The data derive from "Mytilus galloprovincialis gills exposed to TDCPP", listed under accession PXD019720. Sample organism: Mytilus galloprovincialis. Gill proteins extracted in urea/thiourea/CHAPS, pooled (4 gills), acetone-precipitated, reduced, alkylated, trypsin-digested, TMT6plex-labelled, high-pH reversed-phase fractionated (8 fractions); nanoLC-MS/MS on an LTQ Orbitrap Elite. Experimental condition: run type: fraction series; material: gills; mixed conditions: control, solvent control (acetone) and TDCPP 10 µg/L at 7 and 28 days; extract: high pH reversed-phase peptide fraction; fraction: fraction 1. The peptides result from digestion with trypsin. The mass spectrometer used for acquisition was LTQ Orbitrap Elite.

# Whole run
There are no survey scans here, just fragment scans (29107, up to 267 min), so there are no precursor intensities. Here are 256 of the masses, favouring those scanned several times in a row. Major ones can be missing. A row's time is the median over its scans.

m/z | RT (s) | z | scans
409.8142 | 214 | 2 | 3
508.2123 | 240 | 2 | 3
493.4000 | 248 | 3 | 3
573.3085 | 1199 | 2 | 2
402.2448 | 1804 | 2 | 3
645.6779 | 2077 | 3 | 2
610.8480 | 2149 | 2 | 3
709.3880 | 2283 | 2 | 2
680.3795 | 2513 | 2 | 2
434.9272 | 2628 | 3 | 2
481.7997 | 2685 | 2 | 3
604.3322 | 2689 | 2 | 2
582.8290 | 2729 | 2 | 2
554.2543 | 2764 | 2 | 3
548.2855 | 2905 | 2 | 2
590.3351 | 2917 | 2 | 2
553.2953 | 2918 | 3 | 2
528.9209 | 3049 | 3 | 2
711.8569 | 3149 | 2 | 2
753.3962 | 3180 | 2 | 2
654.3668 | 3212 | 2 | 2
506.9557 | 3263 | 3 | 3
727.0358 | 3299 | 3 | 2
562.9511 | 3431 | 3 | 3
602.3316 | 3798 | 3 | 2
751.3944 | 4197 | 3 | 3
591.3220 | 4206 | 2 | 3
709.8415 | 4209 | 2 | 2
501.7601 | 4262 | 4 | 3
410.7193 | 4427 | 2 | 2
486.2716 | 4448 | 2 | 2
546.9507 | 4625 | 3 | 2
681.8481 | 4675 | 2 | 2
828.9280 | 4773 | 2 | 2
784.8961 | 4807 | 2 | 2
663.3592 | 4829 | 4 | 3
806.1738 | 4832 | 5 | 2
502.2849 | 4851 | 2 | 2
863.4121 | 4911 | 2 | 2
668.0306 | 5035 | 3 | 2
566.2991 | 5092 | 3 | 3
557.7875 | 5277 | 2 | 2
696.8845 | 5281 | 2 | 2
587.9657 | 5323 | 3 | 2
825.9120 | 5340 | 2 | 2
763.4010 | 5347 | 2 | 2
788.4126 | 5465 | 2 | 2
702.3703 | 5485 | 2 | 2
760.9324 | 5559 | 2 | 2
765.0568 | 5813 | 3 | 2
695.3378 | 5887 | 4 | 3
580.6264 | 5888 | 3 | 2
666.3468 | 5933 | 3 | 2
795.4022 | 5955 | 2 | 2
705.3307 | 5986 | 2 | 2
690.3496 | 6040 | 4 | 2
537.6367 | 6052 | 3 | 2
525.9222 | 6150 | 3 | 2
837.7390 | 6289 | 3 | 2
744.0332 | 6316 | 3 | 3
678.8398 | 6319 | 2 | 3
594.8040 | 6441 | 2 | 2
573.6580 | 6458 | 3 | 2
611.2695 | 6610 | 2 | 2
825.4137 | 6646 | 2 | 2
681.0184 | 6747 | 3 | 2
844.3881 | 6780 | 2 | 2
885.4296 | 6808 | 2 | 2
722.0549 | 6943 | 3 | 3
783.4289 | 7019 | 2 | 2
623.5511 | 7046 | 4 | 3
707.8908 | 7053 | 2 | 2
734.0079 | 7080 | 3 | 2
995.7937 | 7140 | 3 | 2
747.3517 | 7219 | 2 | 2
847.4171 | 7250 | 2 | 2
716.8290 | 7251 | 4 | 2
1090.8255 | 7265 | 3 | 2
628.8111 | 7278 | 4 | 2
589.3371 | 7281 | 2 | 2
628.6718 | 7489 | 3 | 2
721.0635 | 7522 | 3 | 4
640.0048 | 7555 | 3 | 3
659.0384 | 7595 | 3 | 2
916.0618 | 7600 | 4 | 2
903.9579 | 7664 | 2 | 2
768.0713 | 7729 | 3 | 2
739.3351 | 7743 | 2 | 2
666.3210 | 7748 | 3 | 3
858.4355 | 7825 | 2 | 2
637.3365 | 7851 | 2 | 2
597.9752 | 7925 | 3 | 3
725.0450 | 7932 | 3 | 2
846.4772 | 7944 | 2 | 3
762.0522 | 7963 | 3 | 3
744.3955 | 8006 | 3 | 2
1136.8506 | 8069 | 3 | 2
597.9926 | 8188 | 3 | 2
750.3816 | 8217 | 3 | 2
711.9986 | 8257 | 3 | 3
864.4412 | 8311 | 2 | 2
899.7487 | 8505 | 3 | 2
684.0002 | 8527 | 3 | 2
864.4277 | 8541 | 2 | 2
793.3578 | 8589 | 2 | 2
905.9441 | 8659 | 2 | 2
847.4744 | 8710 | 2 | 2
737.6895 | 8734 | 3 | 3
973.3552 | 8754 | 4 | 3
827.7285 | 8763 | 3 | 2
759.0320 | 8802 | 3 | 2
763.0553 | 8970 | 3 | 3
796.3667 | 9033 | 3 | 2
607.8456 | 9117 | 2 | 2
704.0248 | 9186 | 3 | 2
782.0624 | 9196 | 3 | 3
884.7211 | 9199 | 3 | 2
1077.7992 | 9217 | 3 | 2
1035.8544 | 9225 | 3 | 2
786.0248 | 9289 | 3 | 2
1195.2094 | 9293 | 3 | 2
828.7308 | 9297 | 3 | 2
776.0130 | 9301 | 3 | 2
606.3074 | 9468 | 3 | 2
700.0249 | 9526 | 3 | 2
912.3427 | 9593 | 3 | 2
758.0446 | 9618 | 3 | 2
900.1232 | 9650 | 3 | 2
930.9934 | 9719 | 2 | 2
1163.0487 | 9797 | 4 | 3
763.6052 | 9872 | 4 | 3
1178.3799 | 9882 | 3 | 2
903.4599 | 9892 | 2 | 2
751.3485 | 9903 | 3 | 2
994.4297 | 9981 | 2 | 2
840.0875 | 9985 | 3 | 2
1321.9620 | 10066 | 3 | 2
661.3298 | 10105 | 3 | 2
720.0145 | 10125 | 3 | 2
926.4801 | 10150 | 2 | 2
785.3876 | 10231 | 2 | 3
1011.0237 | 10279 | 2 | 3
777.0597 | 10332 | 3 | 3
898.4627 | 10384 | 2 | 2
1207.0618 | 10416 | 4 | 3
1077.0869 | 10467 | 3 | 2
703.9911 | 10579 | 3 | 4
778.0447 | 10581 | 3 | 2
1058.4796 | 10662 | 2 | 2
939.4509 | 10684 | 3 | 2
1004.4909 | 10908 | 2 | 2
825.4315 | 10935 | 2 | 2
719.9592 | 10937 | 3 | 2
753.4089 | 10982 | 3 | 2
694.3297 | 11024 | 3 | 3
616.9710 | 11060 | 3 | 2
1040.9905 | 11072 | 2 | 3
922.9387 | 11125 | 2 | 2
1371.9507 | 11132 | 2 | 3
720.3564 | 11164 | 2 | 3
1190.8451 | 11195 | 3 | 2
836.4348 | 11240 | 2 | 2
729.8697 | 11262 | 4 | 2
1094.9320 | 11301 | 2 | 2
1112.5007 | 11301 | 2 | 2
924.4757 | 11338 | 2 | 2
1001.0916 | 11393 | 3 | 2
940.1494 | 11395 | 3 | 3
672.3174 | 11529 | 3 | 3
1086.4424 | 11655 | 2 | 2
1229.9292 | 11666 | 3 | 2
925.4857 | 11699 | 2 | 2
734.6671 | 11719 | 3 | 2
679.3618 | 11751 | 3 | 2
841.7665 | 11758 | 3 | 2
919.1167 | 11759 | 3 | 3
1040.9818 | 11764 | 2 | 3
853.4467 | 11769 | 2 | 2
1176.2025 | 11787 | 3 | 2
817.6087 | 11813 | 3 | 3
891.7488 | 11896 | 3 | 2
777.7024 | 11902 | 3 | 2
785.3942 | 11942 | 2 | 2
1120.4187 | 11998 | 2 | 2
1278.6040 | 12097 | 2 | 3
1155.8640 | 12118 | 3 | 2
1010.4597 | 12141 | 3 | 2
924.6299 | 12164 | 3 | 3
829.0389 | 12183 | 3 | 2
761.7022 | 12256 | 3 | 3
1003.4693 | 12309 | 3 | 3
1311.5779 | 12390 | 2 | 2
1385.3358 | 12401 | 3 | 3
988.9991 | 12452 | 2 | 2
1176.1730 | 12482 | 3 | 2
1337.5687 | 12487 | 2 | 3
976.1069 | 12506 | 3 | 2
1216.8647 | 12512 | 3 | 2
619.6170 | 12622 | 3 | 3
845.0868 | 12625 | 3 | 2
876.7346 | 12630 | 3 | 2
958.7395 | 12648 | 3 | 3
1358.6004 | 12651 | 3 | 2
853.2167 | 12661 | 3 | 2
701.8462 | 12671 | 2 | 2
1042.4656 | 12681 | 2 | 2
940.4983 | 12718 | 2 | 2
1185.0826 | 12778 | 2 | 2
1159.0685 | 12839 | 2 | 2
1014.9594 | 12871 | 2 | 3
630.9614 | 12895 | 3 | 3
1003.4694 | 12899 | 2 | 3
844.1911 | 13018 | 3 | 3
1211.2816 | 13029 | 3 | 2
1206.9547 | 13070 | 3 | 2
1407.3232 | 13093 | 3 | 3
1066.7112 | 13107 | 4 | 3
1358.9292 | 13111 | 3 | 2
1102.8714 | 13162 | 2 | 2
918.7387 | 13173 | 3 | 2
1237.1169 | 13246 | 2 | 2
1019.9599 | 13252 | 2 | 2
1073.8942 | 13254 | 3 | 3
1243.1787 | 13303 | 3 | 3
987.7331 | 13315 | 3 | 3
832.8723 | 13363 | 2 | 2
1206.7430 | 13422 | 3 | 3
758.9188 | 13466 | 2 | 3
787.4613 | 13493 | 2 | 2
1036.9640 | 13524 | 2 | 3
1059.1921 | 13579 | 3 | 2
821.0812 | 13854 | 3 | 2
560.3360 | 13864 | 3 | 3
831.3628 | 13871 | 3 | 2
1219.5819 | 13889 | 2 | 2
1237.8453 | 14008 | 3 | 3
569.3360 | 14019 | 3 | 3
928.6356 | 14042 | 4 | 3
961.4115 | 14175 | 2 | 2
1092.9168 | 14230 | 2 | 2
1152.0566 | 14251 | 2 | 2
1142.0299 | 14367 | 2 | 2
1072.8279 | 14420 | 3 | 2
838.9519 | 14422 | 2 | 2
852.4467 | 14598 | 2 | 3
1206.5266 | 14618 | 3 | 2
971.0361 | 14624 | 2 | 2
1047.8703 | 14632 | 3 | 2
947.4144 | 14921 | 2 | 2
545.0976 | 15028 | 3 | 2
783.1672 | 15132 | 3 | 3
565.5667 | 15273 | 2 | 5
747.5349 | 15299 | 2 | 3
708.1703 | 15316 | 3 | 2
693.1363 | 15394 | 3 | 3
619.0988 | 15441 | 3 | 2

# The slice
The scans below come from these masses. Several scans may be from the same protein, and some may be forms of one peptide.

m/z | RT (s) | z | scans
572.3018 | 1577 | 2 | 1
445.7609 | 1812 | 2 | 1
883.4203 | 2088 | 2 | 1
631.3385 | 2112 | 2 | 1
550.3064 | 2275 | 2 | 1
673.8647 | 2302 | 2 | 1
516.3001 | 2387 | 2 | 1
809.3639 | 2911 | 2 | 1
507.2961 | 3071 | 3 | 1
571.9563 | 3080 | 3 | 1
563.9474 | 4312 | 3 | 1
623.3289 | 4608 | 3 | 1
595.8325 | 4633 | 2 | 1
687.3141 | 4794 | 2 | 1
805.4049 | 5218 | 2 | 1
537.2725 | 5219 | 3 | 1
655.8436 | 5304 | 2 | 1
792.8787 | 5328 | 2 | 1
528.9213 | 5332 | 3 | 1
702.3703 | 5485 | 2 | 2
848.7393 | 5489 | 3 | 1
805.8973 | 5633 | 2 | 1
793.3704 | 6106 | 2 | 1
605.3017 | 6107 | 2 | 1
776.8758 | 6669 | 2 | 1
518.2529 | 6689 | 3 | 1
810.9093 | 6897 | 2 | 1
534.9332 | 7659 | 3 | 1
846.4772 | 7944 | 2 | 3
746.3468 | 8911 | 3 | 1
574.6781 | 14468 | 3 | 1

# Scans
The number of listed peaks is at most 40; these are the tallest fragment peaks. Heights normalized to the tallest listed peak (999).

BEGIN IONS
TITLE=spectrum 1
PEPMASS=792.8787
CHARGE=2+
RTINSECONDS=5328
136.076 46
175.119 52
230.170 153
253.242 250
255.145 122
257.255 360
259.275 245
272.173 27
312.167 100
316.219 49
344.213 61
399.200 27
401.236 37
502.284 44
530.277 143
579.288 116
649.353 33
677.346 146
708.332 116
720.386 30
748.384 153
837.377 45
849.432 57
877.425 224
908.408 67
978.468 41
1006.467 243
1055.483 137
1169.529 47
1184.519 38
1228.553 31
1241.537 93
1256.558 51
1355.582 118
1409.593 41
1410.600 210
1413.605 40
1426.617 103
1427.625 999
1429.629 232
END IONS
Leading candidate: (+229.16)-NGEFAEEYSGPR (firm, 99%)
Explained peaks:
- 136.076: imm(Y)
- 175.119: y1
- 230.170: whole tag
- 255.145: y2-NH3
- 272.173: y2
- 312.167: y3-NH3
- 316.219: a1
- 344.213: b1
- 399.200: y4-NH3
- 401.236: b2
- 502.284: a3
- 530.277: b3
- 579.288: y5
- 649.353: a4
- 677.346: b4
- 708.332: y6
- 720.386: a5
- 748.384: b5
- 837.377: y7
- 849.432: a6
- 877.425: b6
- 908.408: y8
- 978.468: a7
- 1006.467: b7
- 1055.483: y9
- 1169.529: b8
- 1184.519: y10
- 1241.537: y11
- 1256.558: b9

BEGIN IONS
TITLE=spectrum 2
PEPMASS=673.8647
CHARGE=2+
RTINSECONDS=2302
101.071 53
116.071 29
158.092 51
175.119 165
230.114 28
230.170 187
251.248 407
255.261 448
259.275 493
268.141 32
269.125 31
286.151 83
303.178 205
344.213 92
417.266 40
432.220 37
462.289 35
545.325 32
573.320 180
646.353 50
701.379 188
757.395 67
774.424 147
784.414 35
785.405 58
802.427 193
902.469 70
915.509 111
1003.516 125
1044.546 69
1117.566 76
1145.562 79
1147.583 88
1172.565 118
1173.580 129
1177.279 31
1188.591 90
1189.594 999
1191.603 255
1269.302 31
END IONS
Leading candidate: (+229.16)-NTQQTLEQR (firm, 99%)
Explained peaks:
- 101.071: imm(Q)
- 158.092: y1-NH3
- 175.119: y1
- 230.170: whole tag
- 286.151: y2-NH3
- 303.178: y2
- 344.213: b1
- 417.266: a2
- 432.220: y3
- 545.325: a3
- 573.320: b3
- 646.353: y5
- 701.379: b4
- 784.414: b5-H2O
- 785.405: b5-NH3
- 802.427: b5
- 902.469: y7
- 915.509: b6
- 1003.516: y8
- 1044.546: b7

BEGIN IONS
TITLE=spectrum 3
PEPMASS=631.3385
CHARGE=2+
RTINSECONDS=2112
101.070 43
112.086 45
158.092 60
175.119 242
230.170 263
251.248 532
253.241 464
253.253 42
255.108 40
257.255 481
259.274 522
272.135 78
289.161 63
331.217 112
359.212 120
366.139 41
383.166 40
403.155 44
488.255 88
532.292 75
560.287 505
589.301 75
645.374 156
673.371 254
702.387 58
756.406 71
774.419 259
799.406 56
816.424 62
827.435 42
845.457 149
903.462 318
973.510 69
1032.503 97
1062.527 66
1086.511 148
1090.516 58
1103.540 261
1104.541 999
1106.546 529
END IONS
Leading candidate: (+229.16)-ESNITAQNR (firm, 99%)
Explained peaks:
- 101.070: imm(Q)
- 112.086: imm(R-NH3)
- 158.092: y1-NH3
- 175.119: y1
- 230.170: whole tag
- 272.135: y2-NH3
- 289.161: y2
- 331.217: a1
- 359.212: b1
- 488.255: y4
- 532.292: a3
- 560.287: b3
- 589.301: y5
- 645.374: a4
- 673.371: b4
- 702.387: y6
- 756.406: b5-H2O
- 774.419: b5
- 799.406: y7-NH3
- 816.424: y7
- 845.457: b6
- 903.462: y8
- 973.510: b7

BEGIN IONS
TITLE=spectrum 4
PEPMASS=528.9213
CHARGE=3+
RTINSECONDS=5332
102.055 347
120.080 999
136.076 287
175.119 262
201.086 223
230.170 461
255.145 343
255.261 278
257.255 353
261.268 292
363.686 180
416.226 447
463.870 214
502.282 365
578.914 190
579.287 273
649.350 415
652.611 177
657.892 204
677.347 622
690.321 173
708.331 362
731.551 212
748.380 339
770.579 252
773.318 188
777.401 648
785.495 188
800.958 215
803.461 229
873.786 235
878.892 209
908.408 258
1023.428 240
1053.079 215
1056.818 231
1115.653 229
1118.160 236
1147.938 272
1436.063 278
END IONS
Same neutral mass as scan 1, at another charge and at about the same time. The peaks in common include scan 1's b4, b5, y1, y5, y6 and y8.
Leading candidate: (+229.16)-NGEFAEEYSGPR (firm, 99%)
Explained peaks:
- 102.055: imm(E)
- 120.080: imm(F)
- 136.076: imm(Y)
- 175.119: y1
- 230.170: whole tag
- 255.145: y2-NH3
- 416.226: y4
- 502.282: a3
- 579.287: y5
- 649.350: a4
- 677.347: b4
- 690.321: y6-H2O
- 708.331: y6
- 748.380: b5
- 908.408: y8

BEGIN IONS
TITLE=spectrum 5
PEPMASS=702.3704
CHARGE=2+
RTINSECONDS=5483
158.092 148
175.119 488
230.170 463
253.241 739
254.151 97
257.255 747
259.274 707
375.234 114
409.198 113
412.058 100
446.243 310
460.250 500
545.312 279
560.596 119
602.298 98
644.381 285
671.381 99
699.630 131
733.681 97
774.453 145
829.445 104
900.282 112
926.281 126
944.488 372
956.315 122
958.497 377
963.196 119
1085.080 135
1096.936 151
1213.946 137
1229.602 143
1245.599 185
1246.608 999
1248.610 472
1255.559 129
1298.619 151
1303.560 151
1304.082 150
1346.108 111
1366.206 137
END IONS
Leading candidate: (+229.16)-TDVVANDLGDR (firm, 99%)
Explained peaks:
- 158.092: y1-NH3
- 175.119: y1
- 230.170: whole tag
- 446.243: b2
- 460.250: y4
- 545.312: b3
- 644.381: b4
- 944.488: b7
- 958.497: y9

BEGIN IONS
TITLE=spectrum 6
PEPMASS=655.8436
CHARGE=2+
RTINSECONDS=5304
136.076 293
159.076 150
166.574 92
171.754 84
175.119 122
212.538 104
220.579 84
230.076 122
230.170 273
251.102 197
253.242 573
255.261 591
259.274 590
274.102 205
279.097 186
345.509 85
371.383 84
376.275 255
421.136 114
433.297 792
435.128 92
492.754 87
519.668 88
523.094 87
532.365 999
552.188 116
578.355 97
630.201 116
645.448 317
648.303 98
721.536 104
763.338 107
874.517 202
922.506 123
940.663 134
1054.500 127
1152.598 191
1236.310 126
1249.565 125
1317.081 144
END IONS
Leading candidate: TGDYDNIVGK(+229.16) (firm, 99%)
Explained peaks:
- 136.076: imm(Y)
- 159.076: b2
- 230.076: int(DN)
- 230.170: whole tag
- 251.102: int(DY-CO)
- 274.102: b3
- 279.097: int(DY)
- 376.275: y1
- 433.297: y2
- 532.365: y3
- 552.188: b5
- 645.448: y4
- 874.517: y6
- 1152.598: y8

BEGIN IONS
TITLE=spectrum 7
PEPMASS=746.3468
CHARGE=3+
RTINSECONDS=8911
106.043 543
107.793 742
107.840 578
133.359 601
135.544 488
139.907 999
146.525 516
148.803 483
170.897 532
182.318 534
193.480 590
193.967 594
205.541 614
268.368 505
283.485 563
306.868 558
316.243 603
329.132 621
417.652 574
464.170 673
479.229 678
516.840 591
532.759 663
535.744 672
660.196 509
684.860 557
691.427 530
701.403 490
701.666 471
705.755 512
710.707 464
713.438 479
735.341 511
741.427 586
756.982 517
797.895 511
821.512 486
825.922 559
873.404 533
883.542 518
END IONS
Leading candidate: unknown

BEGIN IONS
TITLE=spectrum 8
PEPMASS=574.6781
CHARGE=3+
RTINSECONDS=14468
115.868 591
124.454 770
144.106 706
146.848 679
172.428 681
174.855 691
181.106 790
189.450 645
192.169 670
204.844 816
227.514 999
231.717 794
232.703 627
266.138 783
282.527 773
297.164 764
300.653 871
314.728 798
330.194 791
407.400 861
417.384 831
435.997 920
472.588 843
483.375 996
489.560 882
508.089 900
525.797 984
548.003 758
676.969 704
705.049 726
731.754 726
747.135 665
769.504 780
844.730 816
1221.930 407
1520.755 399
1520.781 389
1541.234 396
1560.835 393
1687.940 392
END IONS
Leading candidate: unknown

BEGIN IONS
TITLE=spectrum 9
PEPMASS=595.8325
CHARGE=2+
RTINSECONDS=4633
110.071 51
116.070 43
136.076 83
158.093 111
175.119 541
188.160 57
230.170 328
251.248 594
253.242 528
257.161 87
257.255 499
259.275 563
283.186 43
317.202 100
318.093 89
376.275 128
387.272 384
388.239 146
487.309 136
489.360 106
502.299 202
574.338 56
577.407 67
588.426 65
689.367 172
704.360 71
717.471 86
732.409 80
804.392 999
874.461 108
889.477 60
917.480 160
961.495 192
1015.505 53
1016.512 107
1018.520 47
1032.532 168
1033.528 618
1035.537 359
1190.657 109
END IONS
Leading candidate: (+229.16)-SAVSDDLVR (firm, 99%)
Explained peaks:
- 158.093: y1-NH3
- 175.119: y1
- 230.170: whole tag
- 257.161: y2-NH3
- 317.202: b1
- 318.093: int(SDD)
- 387.272: y3
- 388.239: b2
- 487.309: b3
- 502.299: y4
- 574.338: b4
- 689.367: b5
- 704.360: y6
- 804.392: b6
- 874.461: y8
- 889.477: a7
- 917.480: b7
- 1190.657: precursor

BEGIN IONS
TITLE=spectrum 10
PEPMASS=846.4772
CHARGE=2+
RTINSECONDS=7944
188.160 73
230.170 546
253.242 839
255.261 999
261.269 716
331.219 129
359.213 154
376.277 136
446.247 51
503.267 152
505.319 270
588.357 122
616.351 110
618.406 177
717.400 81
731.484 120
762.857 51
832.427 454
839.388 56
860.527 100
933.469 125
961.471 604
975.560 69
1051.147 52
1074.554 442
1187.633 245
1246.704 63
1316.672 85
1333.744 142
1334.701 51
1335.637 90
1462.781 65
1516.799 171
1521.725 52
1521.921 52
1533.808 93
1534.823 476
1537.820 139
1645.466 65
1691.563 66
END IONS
Leading candidate: (+229.16)-ESGLTDELIEK(+229.16) (firm, 99%)
Explained peaks:
- 230.170: whole tag
- 331.219: a1
- 359.213: b1
- 376.277: y1
- 446.247: b2
- 503.267: b3
- 505.319: y2
- 588.357: a4
- 616.351: b4
- 618.406: y3
- 717.400: b5
- 731.484: y4
- 832.427: b6
- 860.527: y5
- 933.469: a7
- 961.471: b7
- 975.560: y6
- 1074.554: b8
- 1187.633: b9
- 1246.704: y9
- 1316.672: b10
- 1333.744: y10

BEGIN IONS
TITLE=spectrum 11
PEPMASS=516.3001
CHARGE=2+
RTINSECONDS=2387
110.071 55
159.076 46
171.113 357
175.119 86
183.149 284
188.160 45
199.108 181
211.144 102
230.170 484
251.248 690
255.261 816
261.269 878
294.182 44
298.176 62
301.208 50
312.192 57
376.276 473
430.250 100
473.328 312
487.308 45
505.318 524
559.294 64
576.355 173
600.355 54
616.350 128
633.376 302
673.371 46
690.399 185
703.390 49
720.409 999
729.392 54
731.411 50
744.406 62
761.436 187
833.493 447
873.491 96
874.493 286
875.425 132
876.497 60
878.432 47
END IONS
Leading candidate: TPLSQEK(+229.16) (firm, 99%)
Explained peaks:
- 171.113: a2
- 199.108: b2
- 230.170: whole tag
- 294.182: b3-H2O
- 298.176: int(PLS)
- 312.192: b3
- 376.276: y1
- 487.308: y2-H2O
- 505.318: y2
- 616.350: y3-NH3
- 633.376: y3
- 703.390: y4-NH3
- 720.409: y4
- 833.493: y5

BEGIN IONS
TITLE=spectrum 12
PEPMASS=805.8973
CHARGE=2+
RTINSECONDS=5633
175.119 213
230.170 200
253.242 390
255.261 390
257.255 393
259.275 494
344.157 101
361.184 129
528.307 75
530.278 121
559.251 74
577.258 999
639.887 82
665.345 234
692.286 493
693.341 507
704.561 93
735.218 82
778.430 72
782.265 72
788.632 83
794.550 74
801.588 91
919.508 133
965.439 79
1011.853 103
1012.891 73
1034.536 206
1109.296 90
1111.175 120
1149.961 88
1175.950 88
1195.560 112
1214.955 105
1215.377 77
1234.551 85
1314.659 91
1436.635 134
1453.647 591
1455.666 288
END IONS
Leading candidate: (+229.16)-GEGGYLIN(+0.98)SEGER (firm, 99%)
Explained peaks:
- 175.119: y1
- 230.170: whole tag
- 344.157: y3-NH3
- 361.184: y3
- 530.278: b4
- 559.251: y5-H2O
- 577.258: y5
- 665.345: a5
- 692.286: y6
- 693.341: b5
- 919.508: b7
- 1034.536: b8
- 1195.560: y11

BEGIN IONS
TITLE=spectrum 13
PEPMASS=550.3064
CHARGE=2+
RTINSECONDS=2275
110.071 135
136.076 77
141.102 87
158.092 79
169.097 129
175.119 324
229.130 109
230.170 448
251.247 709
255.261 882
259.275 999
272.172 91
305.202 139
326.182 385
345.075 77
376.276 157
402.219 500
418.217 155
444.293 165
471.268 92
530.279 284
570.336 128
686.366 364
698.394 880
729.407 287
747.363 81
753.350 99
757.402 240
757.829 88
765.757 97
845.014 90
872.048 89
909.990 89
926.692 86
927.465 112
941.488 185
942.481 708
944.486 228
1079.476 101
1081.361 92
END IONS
Leading candidate: (+229.16)-GN(+0.98)QVGAPAR (firm, 99%)
Explained peaks:
- 158.092: y1-NH3
- 175.119: y1
- 229.130: y2-NH3
- 230.170: whole tag
- 326.182: y3-NH3
- 402.219: b2
- 471.268: y5
- 530.279: b3
- 570.336: y6
- 686.366: b5
- 698.394: y7
- 729.407: a6
- 757.402: b6

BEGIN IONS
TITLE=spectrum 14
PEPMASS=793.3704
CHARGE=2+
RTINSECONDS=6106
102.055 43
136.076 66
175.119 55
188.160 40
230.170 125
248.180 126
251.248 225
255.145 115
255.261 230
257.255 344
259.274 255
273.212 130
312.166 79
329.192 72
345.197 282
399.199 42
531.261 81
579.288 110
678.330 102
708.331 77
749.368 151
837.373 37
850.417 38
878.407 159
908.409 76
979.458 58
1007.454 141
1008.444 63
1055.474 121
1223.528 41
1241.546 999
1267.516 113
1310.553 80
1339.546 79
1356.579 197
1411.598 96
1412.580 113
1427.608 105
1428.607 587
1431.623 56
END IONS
Compared with scan 1, the neutral mass is about 0.98 Da heavier. The peaks in common include that scan's y1, y5, y6, y7, y8, y9 and y11. Shifted by that mass: scan 1's b1 to 345.197, b3 to 531.261, b4 to 678.330, b5 to 749.368, b6 to 878.407.
Leading candidate: (+229.16)-N(+0.98)GEFAEEYSGPR (firm, 99%)
Explained peaks:
- 102.055: imm(E)
- 136.076: imm(Y)
- 175.119: y1
- 230.170: whole tag
- 255.145: y2-NH3
- 312.166: y3-NH3
- 329.192: y3
- 345.197: b1
- 399.199: y4-NH3
- 531.261: b3
- 579.288: y5
- 678.330: b4
- 708.331: y6
- 749.368: b5
- 837.373: y7
- 850.417: a6
- 878.407: b6
- 908.409: y8
- 979.458: a7
- 1007.454: b7
- 1055.474: y9
- 1223.528: y11-H2O
- 1241.546: y11

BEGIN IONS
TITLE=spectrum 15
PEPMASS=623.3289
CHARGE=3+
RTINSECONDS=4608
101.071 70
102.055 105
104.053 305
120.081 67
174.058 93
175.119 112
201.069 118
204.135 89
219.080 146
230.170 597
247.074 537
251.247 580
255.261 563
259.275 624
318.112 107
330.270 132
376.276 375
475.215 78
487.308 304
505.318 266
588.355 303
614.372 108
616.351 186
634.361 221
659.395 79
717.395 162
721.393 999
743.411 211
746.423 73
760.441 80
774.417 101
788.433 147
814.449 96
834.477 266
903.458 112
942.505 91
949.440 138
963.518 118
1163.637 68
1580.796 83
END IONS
Leading candidate: MDATEK(+229.16)ELSEEK(+229.16) (firm, 99%)
Explained peaks:
- 102.055: imm(E)
- 104.053: imm(M)
- 219.080: a2
- 230.170: whole tag
- 247.074: b2
- 318.112: b3
- 376.276: y1
- 487.308: y2-H2O
- 505.318: y2
- 588.355: int(TEK(+229.16))
- 616.351: y3-H2O
- 634.361: y3
- 659.395: int(ATEK(+229.16))
- 717.395: int(TEK(+229.16)E)
- 721.393: y4
- 834.477: y5
- 963.518: y6

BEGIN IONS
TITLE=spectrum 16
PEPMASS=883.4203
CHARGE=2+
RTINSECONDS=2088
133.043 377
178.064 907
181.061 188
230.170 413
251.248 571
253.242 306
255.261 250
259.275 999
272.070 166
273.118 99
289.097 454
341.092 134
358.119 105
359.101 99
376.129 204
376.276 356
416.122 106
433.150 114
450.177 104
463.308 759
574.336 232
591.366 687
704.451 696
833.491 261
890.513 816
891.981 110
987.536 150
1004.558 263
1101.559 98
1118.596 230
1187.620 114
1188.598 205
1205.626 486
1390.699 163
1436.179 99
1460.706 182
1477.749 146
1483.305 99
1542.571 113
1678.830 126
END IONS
Leading candidate: C(+57.02)QSGQSNNGELQSK(+229.16) (firm, 99%)
Explained peaks:
- 133.043: a1
- 230.170: whole tag
- 272.070: b2-NH3
- 273.118: int(QSG)
- 289.097: b2
- 358.119: b3-H2O
- 359.101: b3-NH3
- 376.129: b3
- 376.276: y1
- 416.122: b4-NH3
- 433.150: b4
- 463.308: y2
- 574.336: y3-NH3
- 591.366: y3
- 704.451: y4
- 833.491: y5
- 890.513: y6
- 987.536: y7-NH3
- 1004.558: y7
- 1118.596: y8
- 1187.620: y9-H2O
- 1188.598: y9-NH3
- 1205.626: y9
- 1390.699: y11
- 1460.706: y12-NH3
- 1477.749: y12

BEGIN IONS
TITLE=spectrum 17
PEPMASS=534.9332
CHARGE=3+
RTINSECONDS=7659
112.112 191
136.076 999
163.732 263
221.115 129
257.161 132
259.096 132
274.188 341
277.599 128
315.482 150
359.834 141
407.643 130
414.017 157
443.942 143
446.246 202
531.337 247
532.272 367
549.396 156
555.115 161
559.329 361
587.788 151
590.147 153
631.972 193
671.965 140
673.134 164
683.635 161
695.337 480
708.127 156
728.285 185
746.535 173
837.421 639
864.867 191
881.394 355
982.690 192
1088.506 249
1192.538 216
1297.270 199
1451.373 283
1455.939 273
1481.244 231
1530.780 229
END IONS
Leading candidate: (+229.16)-ESIYDAYEEVR (firm, 99%)
Explained peaks:
- 136.076: imm(Y)
- 257.161: y2-NH3
- 274.188: y2
- 446.246: b2
- 531.337: a3
- 532.272: y4
- 559.329: b3
- 695.337: y5
- 837.421: b5
- 881.394: y7

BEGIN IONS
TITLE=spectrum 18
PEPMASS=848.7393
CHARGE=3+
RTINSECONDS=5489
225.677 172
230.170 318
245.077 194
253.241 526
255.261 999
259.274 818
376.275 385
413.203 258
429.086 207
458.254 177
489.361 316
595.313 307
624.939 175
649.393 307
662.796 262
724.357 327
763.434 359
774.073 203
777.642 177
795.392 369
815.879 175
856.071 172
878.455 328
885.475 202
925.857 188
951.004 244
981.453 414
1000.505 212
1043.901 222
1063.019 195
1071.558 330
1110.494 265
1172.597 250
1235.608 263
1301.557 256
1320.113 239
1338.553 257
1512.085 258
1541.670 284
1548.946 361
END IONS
Leading candidate: (+229.16)-NNHEAADEQADELDNC(+57.02)LK(+229.16) (firm, 99%)
Explained peaks:
- 230.170: whole tag
- 376.275: y1
- 458.254: b2
- 489.361: y2
- 595.313: b3
- 649.393: y3
- 724.357: b4
- 763.434: y4
- 795.392: b5
- 878.455: y5
- 981.453: b7
- 1110.494: b8
- 1235.608: y8

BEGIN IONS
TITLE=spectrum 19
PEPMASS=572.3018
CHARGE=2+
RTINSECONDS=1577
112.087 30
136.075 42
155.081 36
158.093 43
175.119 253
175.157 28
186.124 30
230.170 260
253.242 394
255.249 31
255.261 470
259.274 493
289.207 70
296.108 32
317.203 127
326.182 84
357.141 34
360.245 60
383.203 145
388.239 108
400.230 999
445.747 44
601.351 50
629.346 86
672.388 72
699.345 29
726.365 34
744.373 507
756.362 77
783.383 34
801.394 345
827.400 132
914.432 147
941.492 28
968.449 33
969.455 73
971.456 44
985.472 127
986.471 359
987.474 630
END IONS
Leading candidate: (+229.16)-SAGPSDGPAR (firm, 99%)
Explained peaks:
- 112.087: imm(R-NH3)
- 155.081: int(GP)
- 158.093: y1-NH3
- 175.119: y1
- 230.170: whole tag
- 289.207: a1
- 317.203: b1
- 326.182: y3-NH3
- 357.141: int(GPSD)
- 360.245: a2
- 383.203: y4-NH3
- 388.239: b2
- 400.230: y4
- 601.351: a5
- 629.346: b5
- 699.345: y7
- 726.365: b6-H2O
- 744.373: b6
- 756.362: y8
- 783.383: b7-H2O
- 801.394: b7
- 827.400: y9

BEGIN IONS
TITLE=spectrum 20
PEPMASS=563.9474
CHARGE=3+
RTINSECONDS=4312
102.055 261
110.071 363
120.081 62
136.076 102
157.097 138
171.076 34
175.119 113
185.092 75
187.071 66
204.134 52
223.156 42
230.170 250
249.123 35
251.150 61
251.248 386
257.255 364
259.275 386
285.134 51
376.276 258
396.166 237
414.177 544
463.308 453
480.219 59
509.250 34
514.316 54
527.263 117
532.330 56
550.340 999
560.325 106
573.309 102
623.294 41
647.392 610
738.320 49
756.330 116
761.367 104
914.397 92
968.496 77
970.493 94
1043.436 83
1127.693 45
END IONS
Leading candidate: EFHLNDTGEPSSK(+229.16) (firm, 99%)
Explained peaks:
- 102.055: a1
- 110.071: imm(H)
- 120.081: imm(F)
- 157.097: int(PS-CO)
- 185.092: int(PS)
- 187.071: int(GE)
- 223.156: int(HL-CO)
- 230.170: whole tag
- 249.123: a2
- 251.150: int(HL)
- 285.134: int(FH)
- 376.276: y1
- 396.166: b3-H2O
- 414.177: b3
- 463.308: y2
- 480.219: int(HLND)
- 509.250: b4-H2O
- 527.263: b4
- 532.330: y3-H2O
- 550.340: y3
- 623.294: b5-H2O
- 647.392: y4
- 738.320: b6-H2O
- 756.330: b6
- 914.397: b8
- 1043.436: b9

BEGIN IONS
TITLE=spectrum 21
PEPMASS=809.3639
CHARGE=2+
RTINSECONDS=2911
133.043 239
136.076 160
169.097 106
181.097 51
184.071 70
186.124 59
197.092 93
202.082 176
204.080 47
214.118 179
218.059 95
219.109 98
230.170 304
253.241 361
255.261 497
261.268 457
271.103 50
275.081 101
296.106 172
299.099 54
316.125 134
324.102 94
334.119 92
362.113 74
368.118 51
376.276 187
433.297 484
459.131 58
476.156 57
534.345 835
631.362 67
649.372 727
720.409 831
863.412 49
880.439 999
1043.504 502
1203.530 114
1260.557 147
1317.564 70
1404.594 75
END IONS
Leading candidate: VNSGGC(+57.02)YC(+57.02)ADTGK(+229.16) (firm, 99%)
Explained peaks:
- 133.043: imm(C(cam))
- 136.076: imm(Y)
- 184.071: int(NS-H2O)
- 186.124: a2
- 197.092: b2-NH3
- 202.082: int(NS)
- 214.118: b2
- 218.059: int(GC(+57.02))
- 230.170: whole tag
- 275.081: int(GGC(+57.02))
- 296.106: int(C(+57.02)Y-CO)
- 316.125: int(NSGG)
- 324.102: int(C(+57.02)Y)
- 362.113: int(SGGC(+57.02))
- 376.276: y1
- 433.297: y2
- 534.345: y3
- 631.362: y4-H2O
- 649.372: y4
- 720.409: y5
- 863.412: y6-NH3
- 880.439: y6
- 1043.504: y7
- 1203.530: y8
- 1260.557: y9
- 1317.564: y10

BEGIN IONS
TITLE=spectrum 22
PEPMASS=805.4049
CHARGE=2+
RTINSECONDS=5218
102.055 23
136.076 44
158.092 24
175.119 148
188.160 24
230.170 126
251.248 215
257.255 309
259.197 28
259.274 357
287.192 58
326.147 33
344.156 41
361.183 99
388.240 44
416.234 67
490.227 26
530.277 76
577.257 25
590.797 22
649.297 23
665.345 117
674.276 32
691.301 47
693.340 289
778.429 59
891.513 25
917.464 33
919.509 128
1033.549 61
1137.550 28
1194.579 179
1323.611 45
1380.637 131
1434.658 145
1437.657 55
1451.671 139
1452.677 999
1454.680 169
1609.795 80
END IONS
Against scan 12, this peptide measures about 0.98 Da lighter. The peaks in common include that scan's b4, b5, b7, y1, y3 and y5. Shifted by that mass: scan 12's b8 to 1033.549, y6 to 691.301, y11 to 1194.579.
Leading candidate: (+229.16)-GEGGYLINSEGER (firm, 99%)
Explained peaks:
- 102.055: imm(E)
- 136.076: imm(Y)
- 158.092: y1-NH3
- 175.119: y1
- 230.170: whole tag
- 259.197: a1
- 287.192: b1
- 344.156: y3-NH3
- 361.183: y3
- 388.240: a2
- 416.234: b2
- 490.227: y4
- 530.277: b4
- 577.257: y5
- 665.345: a5
- 674.276: y6-NH3
- 691.301: y6
- 693.340: b5
- 891.513: a7
- 917.464: y8
- 919.509: b7
- 1033.549: b8
- 1137.550: y10
- 1194.579: y11
- 1323.611: y12
- 1609.795: precursor

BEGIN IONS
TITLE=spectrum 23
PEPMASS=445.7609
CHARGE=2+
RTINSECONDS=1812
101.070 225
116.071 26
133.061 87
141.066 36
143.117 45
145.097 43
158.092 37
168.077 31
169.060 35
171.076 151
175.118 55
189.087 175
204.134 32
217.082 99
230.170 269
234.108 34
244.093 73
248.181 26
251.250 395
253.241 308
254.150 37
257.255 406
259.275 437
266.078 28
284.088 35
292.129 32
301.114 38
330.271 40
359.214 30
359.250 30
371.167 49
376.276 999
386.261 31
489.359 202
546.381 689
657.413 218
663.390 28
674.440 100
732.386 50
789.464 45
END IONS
Leading candidate: GADASLK(+229.16) (good, 85%)
Explained peaks:
- 101.070: a2
- 230.170: whole tag
- 244.093: b3
- 359.250: y1-NH3
- 376.276: y1
- 489.359: y2

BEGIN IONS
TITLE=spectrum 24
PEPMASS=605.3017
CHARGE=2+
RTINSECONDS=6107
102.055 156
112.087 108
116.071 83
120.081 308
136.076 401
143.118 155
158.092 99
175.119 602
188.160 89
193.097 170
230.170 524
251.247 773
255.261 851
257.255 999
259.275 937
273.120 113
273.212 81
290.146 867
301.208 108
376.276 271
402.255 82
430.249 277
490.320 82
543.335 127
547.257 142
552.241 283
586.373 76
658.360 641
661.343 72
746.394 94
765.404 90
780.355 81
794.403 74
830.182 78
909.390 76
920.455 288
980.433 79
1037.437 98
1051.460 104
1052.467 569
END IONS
Leading candidate: (+229.16)-AELDFDDR (firm, 99%)
Explained peaks:
- 102.055: imm(E)
- 112.087: imm(R-NH3)
- 120.081: imm(F)
- 158.092: y1-NH3
- 175.119: y1
- 230.170: whole tag
- 273.120: y2-NH3
- 273.212: a1
- 290.146: y2
- 301.208: b1
- 402.255: a2
- 430.249: b2
- 543.335: b3
- 552.241: y4
- 658.360: b4
- 780.355: y6
- 909.390: y7
- 920.455: b6

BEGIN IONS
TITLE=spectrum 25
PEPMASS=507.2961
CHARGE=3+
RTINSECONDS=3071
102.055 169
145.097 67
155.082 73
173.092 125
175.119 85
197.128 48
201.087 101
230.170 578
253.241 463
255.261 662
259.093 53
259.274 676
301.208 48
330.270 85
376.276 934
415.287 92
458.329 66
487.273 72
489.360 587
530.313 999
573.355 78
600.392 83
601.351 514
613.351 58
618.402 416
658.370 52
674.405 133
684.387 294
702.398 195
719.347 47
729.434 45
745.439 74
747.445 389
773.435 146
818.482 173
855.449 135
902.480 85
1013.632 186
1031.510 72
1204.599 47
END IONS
Leading candidate: K(+229.16)GDATAEEIK(+229.16) (good, 85%); else (+229.16)-KGDATAEEIK(+229.16) (speculative, 10%)
Explained peaks (best match):
- 102.055: imm(E)
- 145.097: int(AT-CO)
- 155.082: int(AT-H2O)
- 173.092: int(AT)
- 201.087: int(AE)
- 230.170: whole tag
- 259.093: int(EE)
- 330.270: a1
- 376.276: y1
- 415.287: b2
- 487.273: y7-NH3++
- 489.360: y2
- 530.313: b3
- 573.355: a4
- 600.392: y3-H2O
- 601.351: b4
- 618.402: y3
- 674.405: a5
- 684.387: b5-H2O
- 702.398: b5
- 729.434: y4-H2O
- 745.439: a6
- 747.445: y4
- 773.435: b6
- 818.482: y5
- 902.480: b7
- 1031.510: b8

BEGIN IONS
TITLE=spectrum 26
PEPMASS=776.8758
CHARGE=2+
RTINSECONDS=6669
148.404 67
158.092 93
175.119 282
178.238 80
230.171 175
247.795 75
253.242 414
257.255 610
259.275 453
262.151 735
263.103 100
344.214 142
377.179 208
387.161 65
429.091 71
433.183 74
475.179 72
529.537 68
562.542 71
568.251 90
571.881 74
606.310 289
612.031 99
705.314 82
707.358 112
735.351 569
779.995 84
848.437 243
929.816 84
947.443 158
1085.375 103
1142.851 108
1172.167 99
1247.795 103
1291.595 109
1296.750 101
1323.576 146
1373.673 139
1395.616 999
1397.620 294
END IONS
Leading candidate: (+229.16)-NFDEIVNDDSR (firm, 99%)
Explained peaks:
- 158.092: y1-NH3
- 175.119: y1
- 230.171: whole tag
- 262.151: y2
- 344.214: b1
- 377.179: y3
- 475.179: y4-NH3
- 606.310: b3
- 705.314: y6
- 707.358: a4
- 735.351: b4
- 848.437: b5
- 947.443: y8
- 1291.595: b9

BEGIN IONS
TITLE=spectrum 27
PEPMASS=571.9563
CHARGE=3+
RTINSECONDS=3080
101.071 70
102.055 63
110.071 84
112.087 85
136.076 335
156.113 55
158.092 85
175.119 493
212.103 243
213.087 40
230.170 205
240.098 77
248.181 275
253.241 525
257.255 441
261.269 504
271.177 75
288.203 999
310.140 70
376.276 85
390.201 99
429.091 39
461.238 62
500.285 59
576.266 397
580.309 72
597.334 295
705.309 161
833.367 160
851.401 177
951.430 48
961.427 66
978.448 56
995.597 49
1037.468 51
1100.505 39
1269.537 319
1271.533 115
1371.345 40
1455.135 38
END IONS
Leading candidate: (+229.16)-C(+57.02)ADEQQRPPDLR (firm, 99%)
Explained peaks:
- 101.071: imm(Q)
- 102.055: imm(E)
- 112.087: imm(R-NH3)
- 158.092: y1-NH3
- 175.119: y1
- 213.087: int(PD)
- 230.170: whole tag
- 271.177: y2-NH3
- 288.203: y2
- 310.140: int(PPD)
- 390.201: b1
- 461.238: b2
- 500.285: y4
- 576.266: b3
- 580.309: y5-NH3
- 597.334: y5
- 705.309: b4
- 833.367: b5
- 961.427: b6
- 1100.505: b7-NH3

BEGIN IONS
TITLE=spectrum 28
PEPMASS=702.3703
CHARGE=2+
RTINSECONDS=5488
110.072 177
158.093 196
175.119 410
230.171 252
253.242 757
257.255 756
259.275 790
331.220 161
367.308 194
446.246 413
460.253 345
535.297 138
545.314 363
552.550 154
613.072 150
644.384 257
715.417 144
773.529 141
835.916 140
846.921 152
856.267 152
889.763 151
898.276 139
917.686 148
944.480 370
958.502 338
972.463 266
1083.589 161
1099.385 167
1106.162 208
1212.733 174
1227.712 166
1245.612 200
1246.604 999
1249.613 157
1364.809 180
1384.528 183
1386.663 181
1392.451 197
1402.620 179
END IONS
Same precursor as scan 5 and at about the same time. Shared peaks include that scan's b2, b3, b4, y1, y4 and y9.
Leading candidate: (+229.16)-TDVVANDLGDR (firm, 99%)
Explained peaks:
- 158.093: y1-NH3
- 175.119: y1
- 230.171: whole tag
- 331.220: b1
- 446.246: b2
- 460.253: y4
- 545.314: b3
- 644.384: b4
- 715.417: b5
- 958.502: y9

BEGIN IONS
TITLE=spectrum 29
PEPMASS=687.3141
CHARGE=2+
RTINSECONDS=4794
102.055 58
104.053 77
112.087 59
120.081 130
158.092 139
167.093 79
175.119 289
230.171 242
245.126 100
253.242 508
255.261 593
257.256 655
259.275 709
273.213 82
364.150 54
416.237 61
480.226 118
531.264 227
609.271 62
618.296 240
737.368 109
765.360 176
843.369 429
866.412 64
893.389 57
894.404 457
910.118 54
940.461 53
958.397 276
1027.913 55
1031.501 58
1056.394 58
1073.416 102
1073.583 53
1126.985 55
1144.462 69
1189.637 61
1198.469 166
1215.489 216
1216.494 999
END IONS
Leading candidate: (+229.16)-ADDSFEMSSR (firm, 99%)
Explained peaks:
- 102.055: imm(E)
- 104.053: imm(M)
- 112.087: imm(R-NH3)
- 120.081: imm(F)
- 158.092: y1-NH3
- 175.119: y1
- 230.171: whole tag
- 245.126: y2-NH3
- 273.213: a1
- 364.150: int(SFE)
- 416.237: b2
- 480.226: y4
- 531.264: b3
- 609.271: y5
- 618.296: b4
- 737.368: a5
- 765.360: b5
- 843.369: y7
- 866.412: a6
- 894.404: b6
- 958.397: y8
- 1056.394: y9-NH3
- 1073.416: y9

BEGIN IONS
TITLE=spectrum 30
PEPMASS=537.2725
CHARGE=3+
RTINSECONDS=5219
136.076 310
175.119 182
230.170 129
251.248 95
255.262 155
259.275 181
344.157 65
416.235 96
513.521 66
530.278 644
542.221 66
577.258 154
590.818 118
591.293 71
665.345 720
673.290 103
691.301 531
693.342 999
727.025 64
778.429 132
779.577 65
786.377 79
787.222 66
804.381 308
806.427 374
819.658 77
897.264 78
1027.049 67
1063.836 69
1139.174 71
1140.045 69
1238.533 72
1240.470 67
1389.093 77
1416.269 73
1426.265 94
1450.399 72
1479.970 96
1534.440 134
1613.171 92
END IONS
The same neutral mass as scan 22, in a different charge state and at about the same time. Recurring here: that scan's b2, b4, b5, y1, y5 and y6.
Leading candidate: (+229.16)-GEGGYLINSEGER (firm, 99%)
Explained peaks:
- 136.076: imm(Y)
- 175.119: y1
- 230.170: whole tag
- 344.157: y3-NH3
- 416.235: b2
- 530.278: b4
- 577.258: y5
- 665.345: a5
- 673.290: y6-H2O
- 691.301: y6
- 693.342: b5
- 778.429: a6
- 786.377: y7-H2O
- 804.381: y7
- 806.427: b6

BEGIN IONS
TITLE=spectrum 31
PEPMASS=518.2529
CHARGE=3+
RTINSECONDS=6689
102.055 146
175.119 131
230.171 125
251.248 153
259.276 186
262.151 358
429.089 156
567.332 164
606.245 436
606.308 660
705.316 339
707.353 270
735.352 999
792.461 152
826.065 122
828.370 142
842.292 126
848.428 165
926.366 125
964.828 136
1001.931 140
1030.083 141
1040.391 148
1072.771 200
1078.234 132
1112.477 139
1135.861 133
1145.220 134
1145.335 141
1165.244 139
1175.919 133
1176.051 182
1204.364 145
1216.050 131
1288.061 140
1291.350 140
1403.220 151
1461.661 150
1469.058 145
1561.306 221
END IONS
Same neutral mass as scan 26, in a different charge state and at about the same time. Shared peaks include scan 26's b3, b4, b5, y1, y2 and y6.
Leading candidate: (+229.16)-NFDEIVNDDSR (firm, 99%)
Explained peaks:
- 102.055: imm(E)
- 175.119: y1
- 230.171: whole tag
- 262.151: y2
- 606.245: y5
- 606.308: b3
- 705.316: y6
- 707.353: a4
- 735.352: b4
- 848.428: b5

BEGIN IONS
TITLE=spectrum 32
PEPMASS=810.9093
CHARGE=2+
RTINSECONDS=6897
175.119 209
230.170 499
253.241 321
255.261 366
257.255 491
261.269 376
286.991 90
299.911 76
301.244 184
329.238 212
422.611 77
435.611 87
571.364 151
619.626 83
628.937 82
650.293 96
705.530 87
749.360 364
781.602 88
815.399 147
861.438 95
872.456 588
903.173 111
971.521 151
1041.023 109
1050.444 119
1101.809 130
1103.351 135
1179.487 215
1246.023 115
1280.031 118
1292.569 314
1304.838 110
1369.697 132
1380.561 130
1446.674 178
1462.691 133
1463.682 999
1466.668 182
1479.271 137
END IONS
Leading candidate: (+229.16)-VIEEGDVLC(+57.02)SDR (firm, 99%)
Explained peaks:
- 175.119: y1
- 230.170: whole tag
- 301.244: a1
- 329.238: b1
- 571.364: b3
- 650.293: y5
- 749.360: y6
- 872.456: b6
- 971.521: b7
- 1050.444: y9
- 1179.487: y10
- 1292.569: y11

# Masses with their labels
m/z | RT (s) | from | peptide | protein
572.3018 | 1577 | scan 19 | (+229.16)-SAGPSDGPAR | Calponin-homology (CH) domain-containing protein (A0A8B6CDM1)
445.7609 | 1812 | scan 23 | GADASLK(+229.16) | Uncharacterized protein (A0A8B6C705)
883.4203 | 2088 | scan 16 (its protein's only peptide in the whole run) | C(+57.02)QSGQSNNGELQSK(+229.16) | MgC1q11 (rests on one peptide)
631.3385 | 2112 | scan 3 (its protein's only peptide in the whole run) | (+229.16)-ESNITAQNR | Uncharacterized protein (A0A8B6FKL3) (rests on one peptide)
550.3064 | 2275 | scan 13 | (+229.16)-GN(+0.98)QVGAPAR | Calponin-homology (CH) domain-containing protein (A0A8B6CDM1)
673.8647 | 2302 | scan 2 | (+229.16)-NTQQTLEQR | Uncharacterized protein (A0A8B6GAU2)
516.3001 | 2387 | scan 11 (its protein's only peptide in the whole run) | TPLSQEK(+229.16) | Proteasome subunit beta (A0A8B6C1U6) (rests on one peptide)
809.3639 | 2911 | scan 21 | VNSGGC(+57.02)YC(+57.02)ADTGK(+229.16) | C1q domain-containing protein (A0A8B6BRR3)
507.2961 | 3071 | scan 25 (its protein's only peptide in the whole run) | K(+229.16)GDATAEEIK(+229.16) (site uncertain) | 60S ribosomal protein L13 (A0A8B6C827) (rests on one peptide)
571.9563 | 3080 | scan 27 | (+229.16)-C(+57.02)ADEQQRPPDLR | RRM domain-containing protein (A0A8B6EXY4)
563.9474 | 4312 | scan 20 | EFHLNDTGEPSSK(+229.16) | Template-activating factor I (A0A8B6HGW7)
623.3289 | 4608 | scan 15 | MDATEK(+229.16)ELSEEK(+229.16) | Malate dehydrogenase (Q3S892)
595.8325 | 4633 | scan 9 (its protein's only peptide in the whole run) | (+229.16)-SAVSDDLVR | EF-hand domain-containing protein (A0A8B6FRA0) (rests on one peptide)
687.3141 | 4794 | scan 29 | (+229.16)-ADDSFEMSSR | SHSP domain-containing protein (A0A8B6BF70)
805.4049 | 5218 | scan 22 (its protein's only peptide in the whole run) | (+229.16)-GEGGYLINSEGER | Succinate dehydrogenase (Ubiquinone) flavoprotein subunit (A0A8B6D2H6) (rests on one peptide)
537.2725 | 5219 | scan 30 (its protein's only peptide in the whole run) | (+229.16)-GEGGYLINSEGER | Succinate dehydrogenase (Ubiquinone) flavoprotein subunit (A0A8B6D2H6) (rests on one peptide)
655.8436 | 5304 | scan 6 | TGDYDNIVGK(+229.16) | Uncharacterized protein (A0A8B6H5N1)
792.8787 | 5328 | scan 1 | (+229.16)-NGEFAEEYSGPR | Protein disulfide-isomerase (A0A8B6G1S8)
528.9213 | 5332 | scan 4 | (+229.16)-NGEFAEEYSGPR | Protein disulfide-isomerase (A0A8B6G1S8)
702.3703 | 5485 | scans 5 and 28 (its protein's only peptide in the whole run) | (+229.16)-TDVVANDLGDR | Heat shock 70 kDa protein 14 (A0A8B6HDA8) (rests on one peptide)
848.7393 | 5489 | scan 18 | (+229.16)-NNHEAADEQADELDNC(+57.02)LK(+229.16) | Template-activating factor I (A0A8B6HGW7)
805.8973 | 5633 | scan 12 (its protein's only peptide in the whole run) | (+229.16)-GEGGYLIN(+0.98)SEGER | Succinate dehydrogenase (Ubiquinone) flavoprotein subunit (A0A8B6D2H6) (rests on one peptide)
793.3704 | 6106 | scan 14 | (+229.16)-N(+0.98)GEFAEEYSGPR | Protein disulfide-isomerase (A0A8B6G1S8)
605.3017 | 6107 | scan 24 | (+229.16)-AELDFDDR | Calponin-homology (CH) domain-containing protein (A0A8B6CDM1)
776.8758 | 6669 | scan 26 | (+229.16)-NFDEIVNDDSR | Protein disulfide-isomerase (A0A8B6G1S8)
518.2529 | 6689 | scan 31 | (+229.16)-NFDEIVNDDSR | Protein disulfide-isomerase (A0A8B6G1S8)
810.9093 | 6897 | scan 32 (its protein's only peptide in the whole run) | (+229.16)-VIEEGDVLC(+57.02)SDR | Uncharacterized protein (A0A8B6BMQ0) (rests on one peptide)
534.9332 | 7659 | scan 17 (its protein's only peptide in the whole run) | (+229.16)-ESIYDAYEEVR | ADF-H domain-containing protein (A0A8B6CEA7) (rests on one peptide)
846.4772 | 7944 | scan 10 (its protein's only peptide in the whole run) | (+229.16)-ESGLTDELIEK(+229.16) | Uncharacterized protein (A0A8B6BGR1) (rests on one peptide)
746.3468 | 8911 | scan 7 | unknown | -
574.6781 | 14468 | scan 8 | unknown | -

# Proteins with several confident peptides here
- Scans 1, 4, 14, 26 and 31: 2 peptides of Protein disulfide-isomerase (MGAL_10B041861, A0A8B6G1S8). These scans cover residues 100-111 and 371-381 of its 492 residues.
- Scans 13, 19 and 24: 3 peptides of Calponin-homology (CH) domain-containing protein (MGAL_10B092334B, A0A8B6CDM1). These scans cover residues 145-153, 1221-1230 and 2366-2373 of its 2730 residues.
- Scans 18 and 20: 2 peptides of Template-activating factor I (MGAL_10B048940, A0A8B6HGW7). These scans cover residues 23-40 and 164-176 of its 292 residues.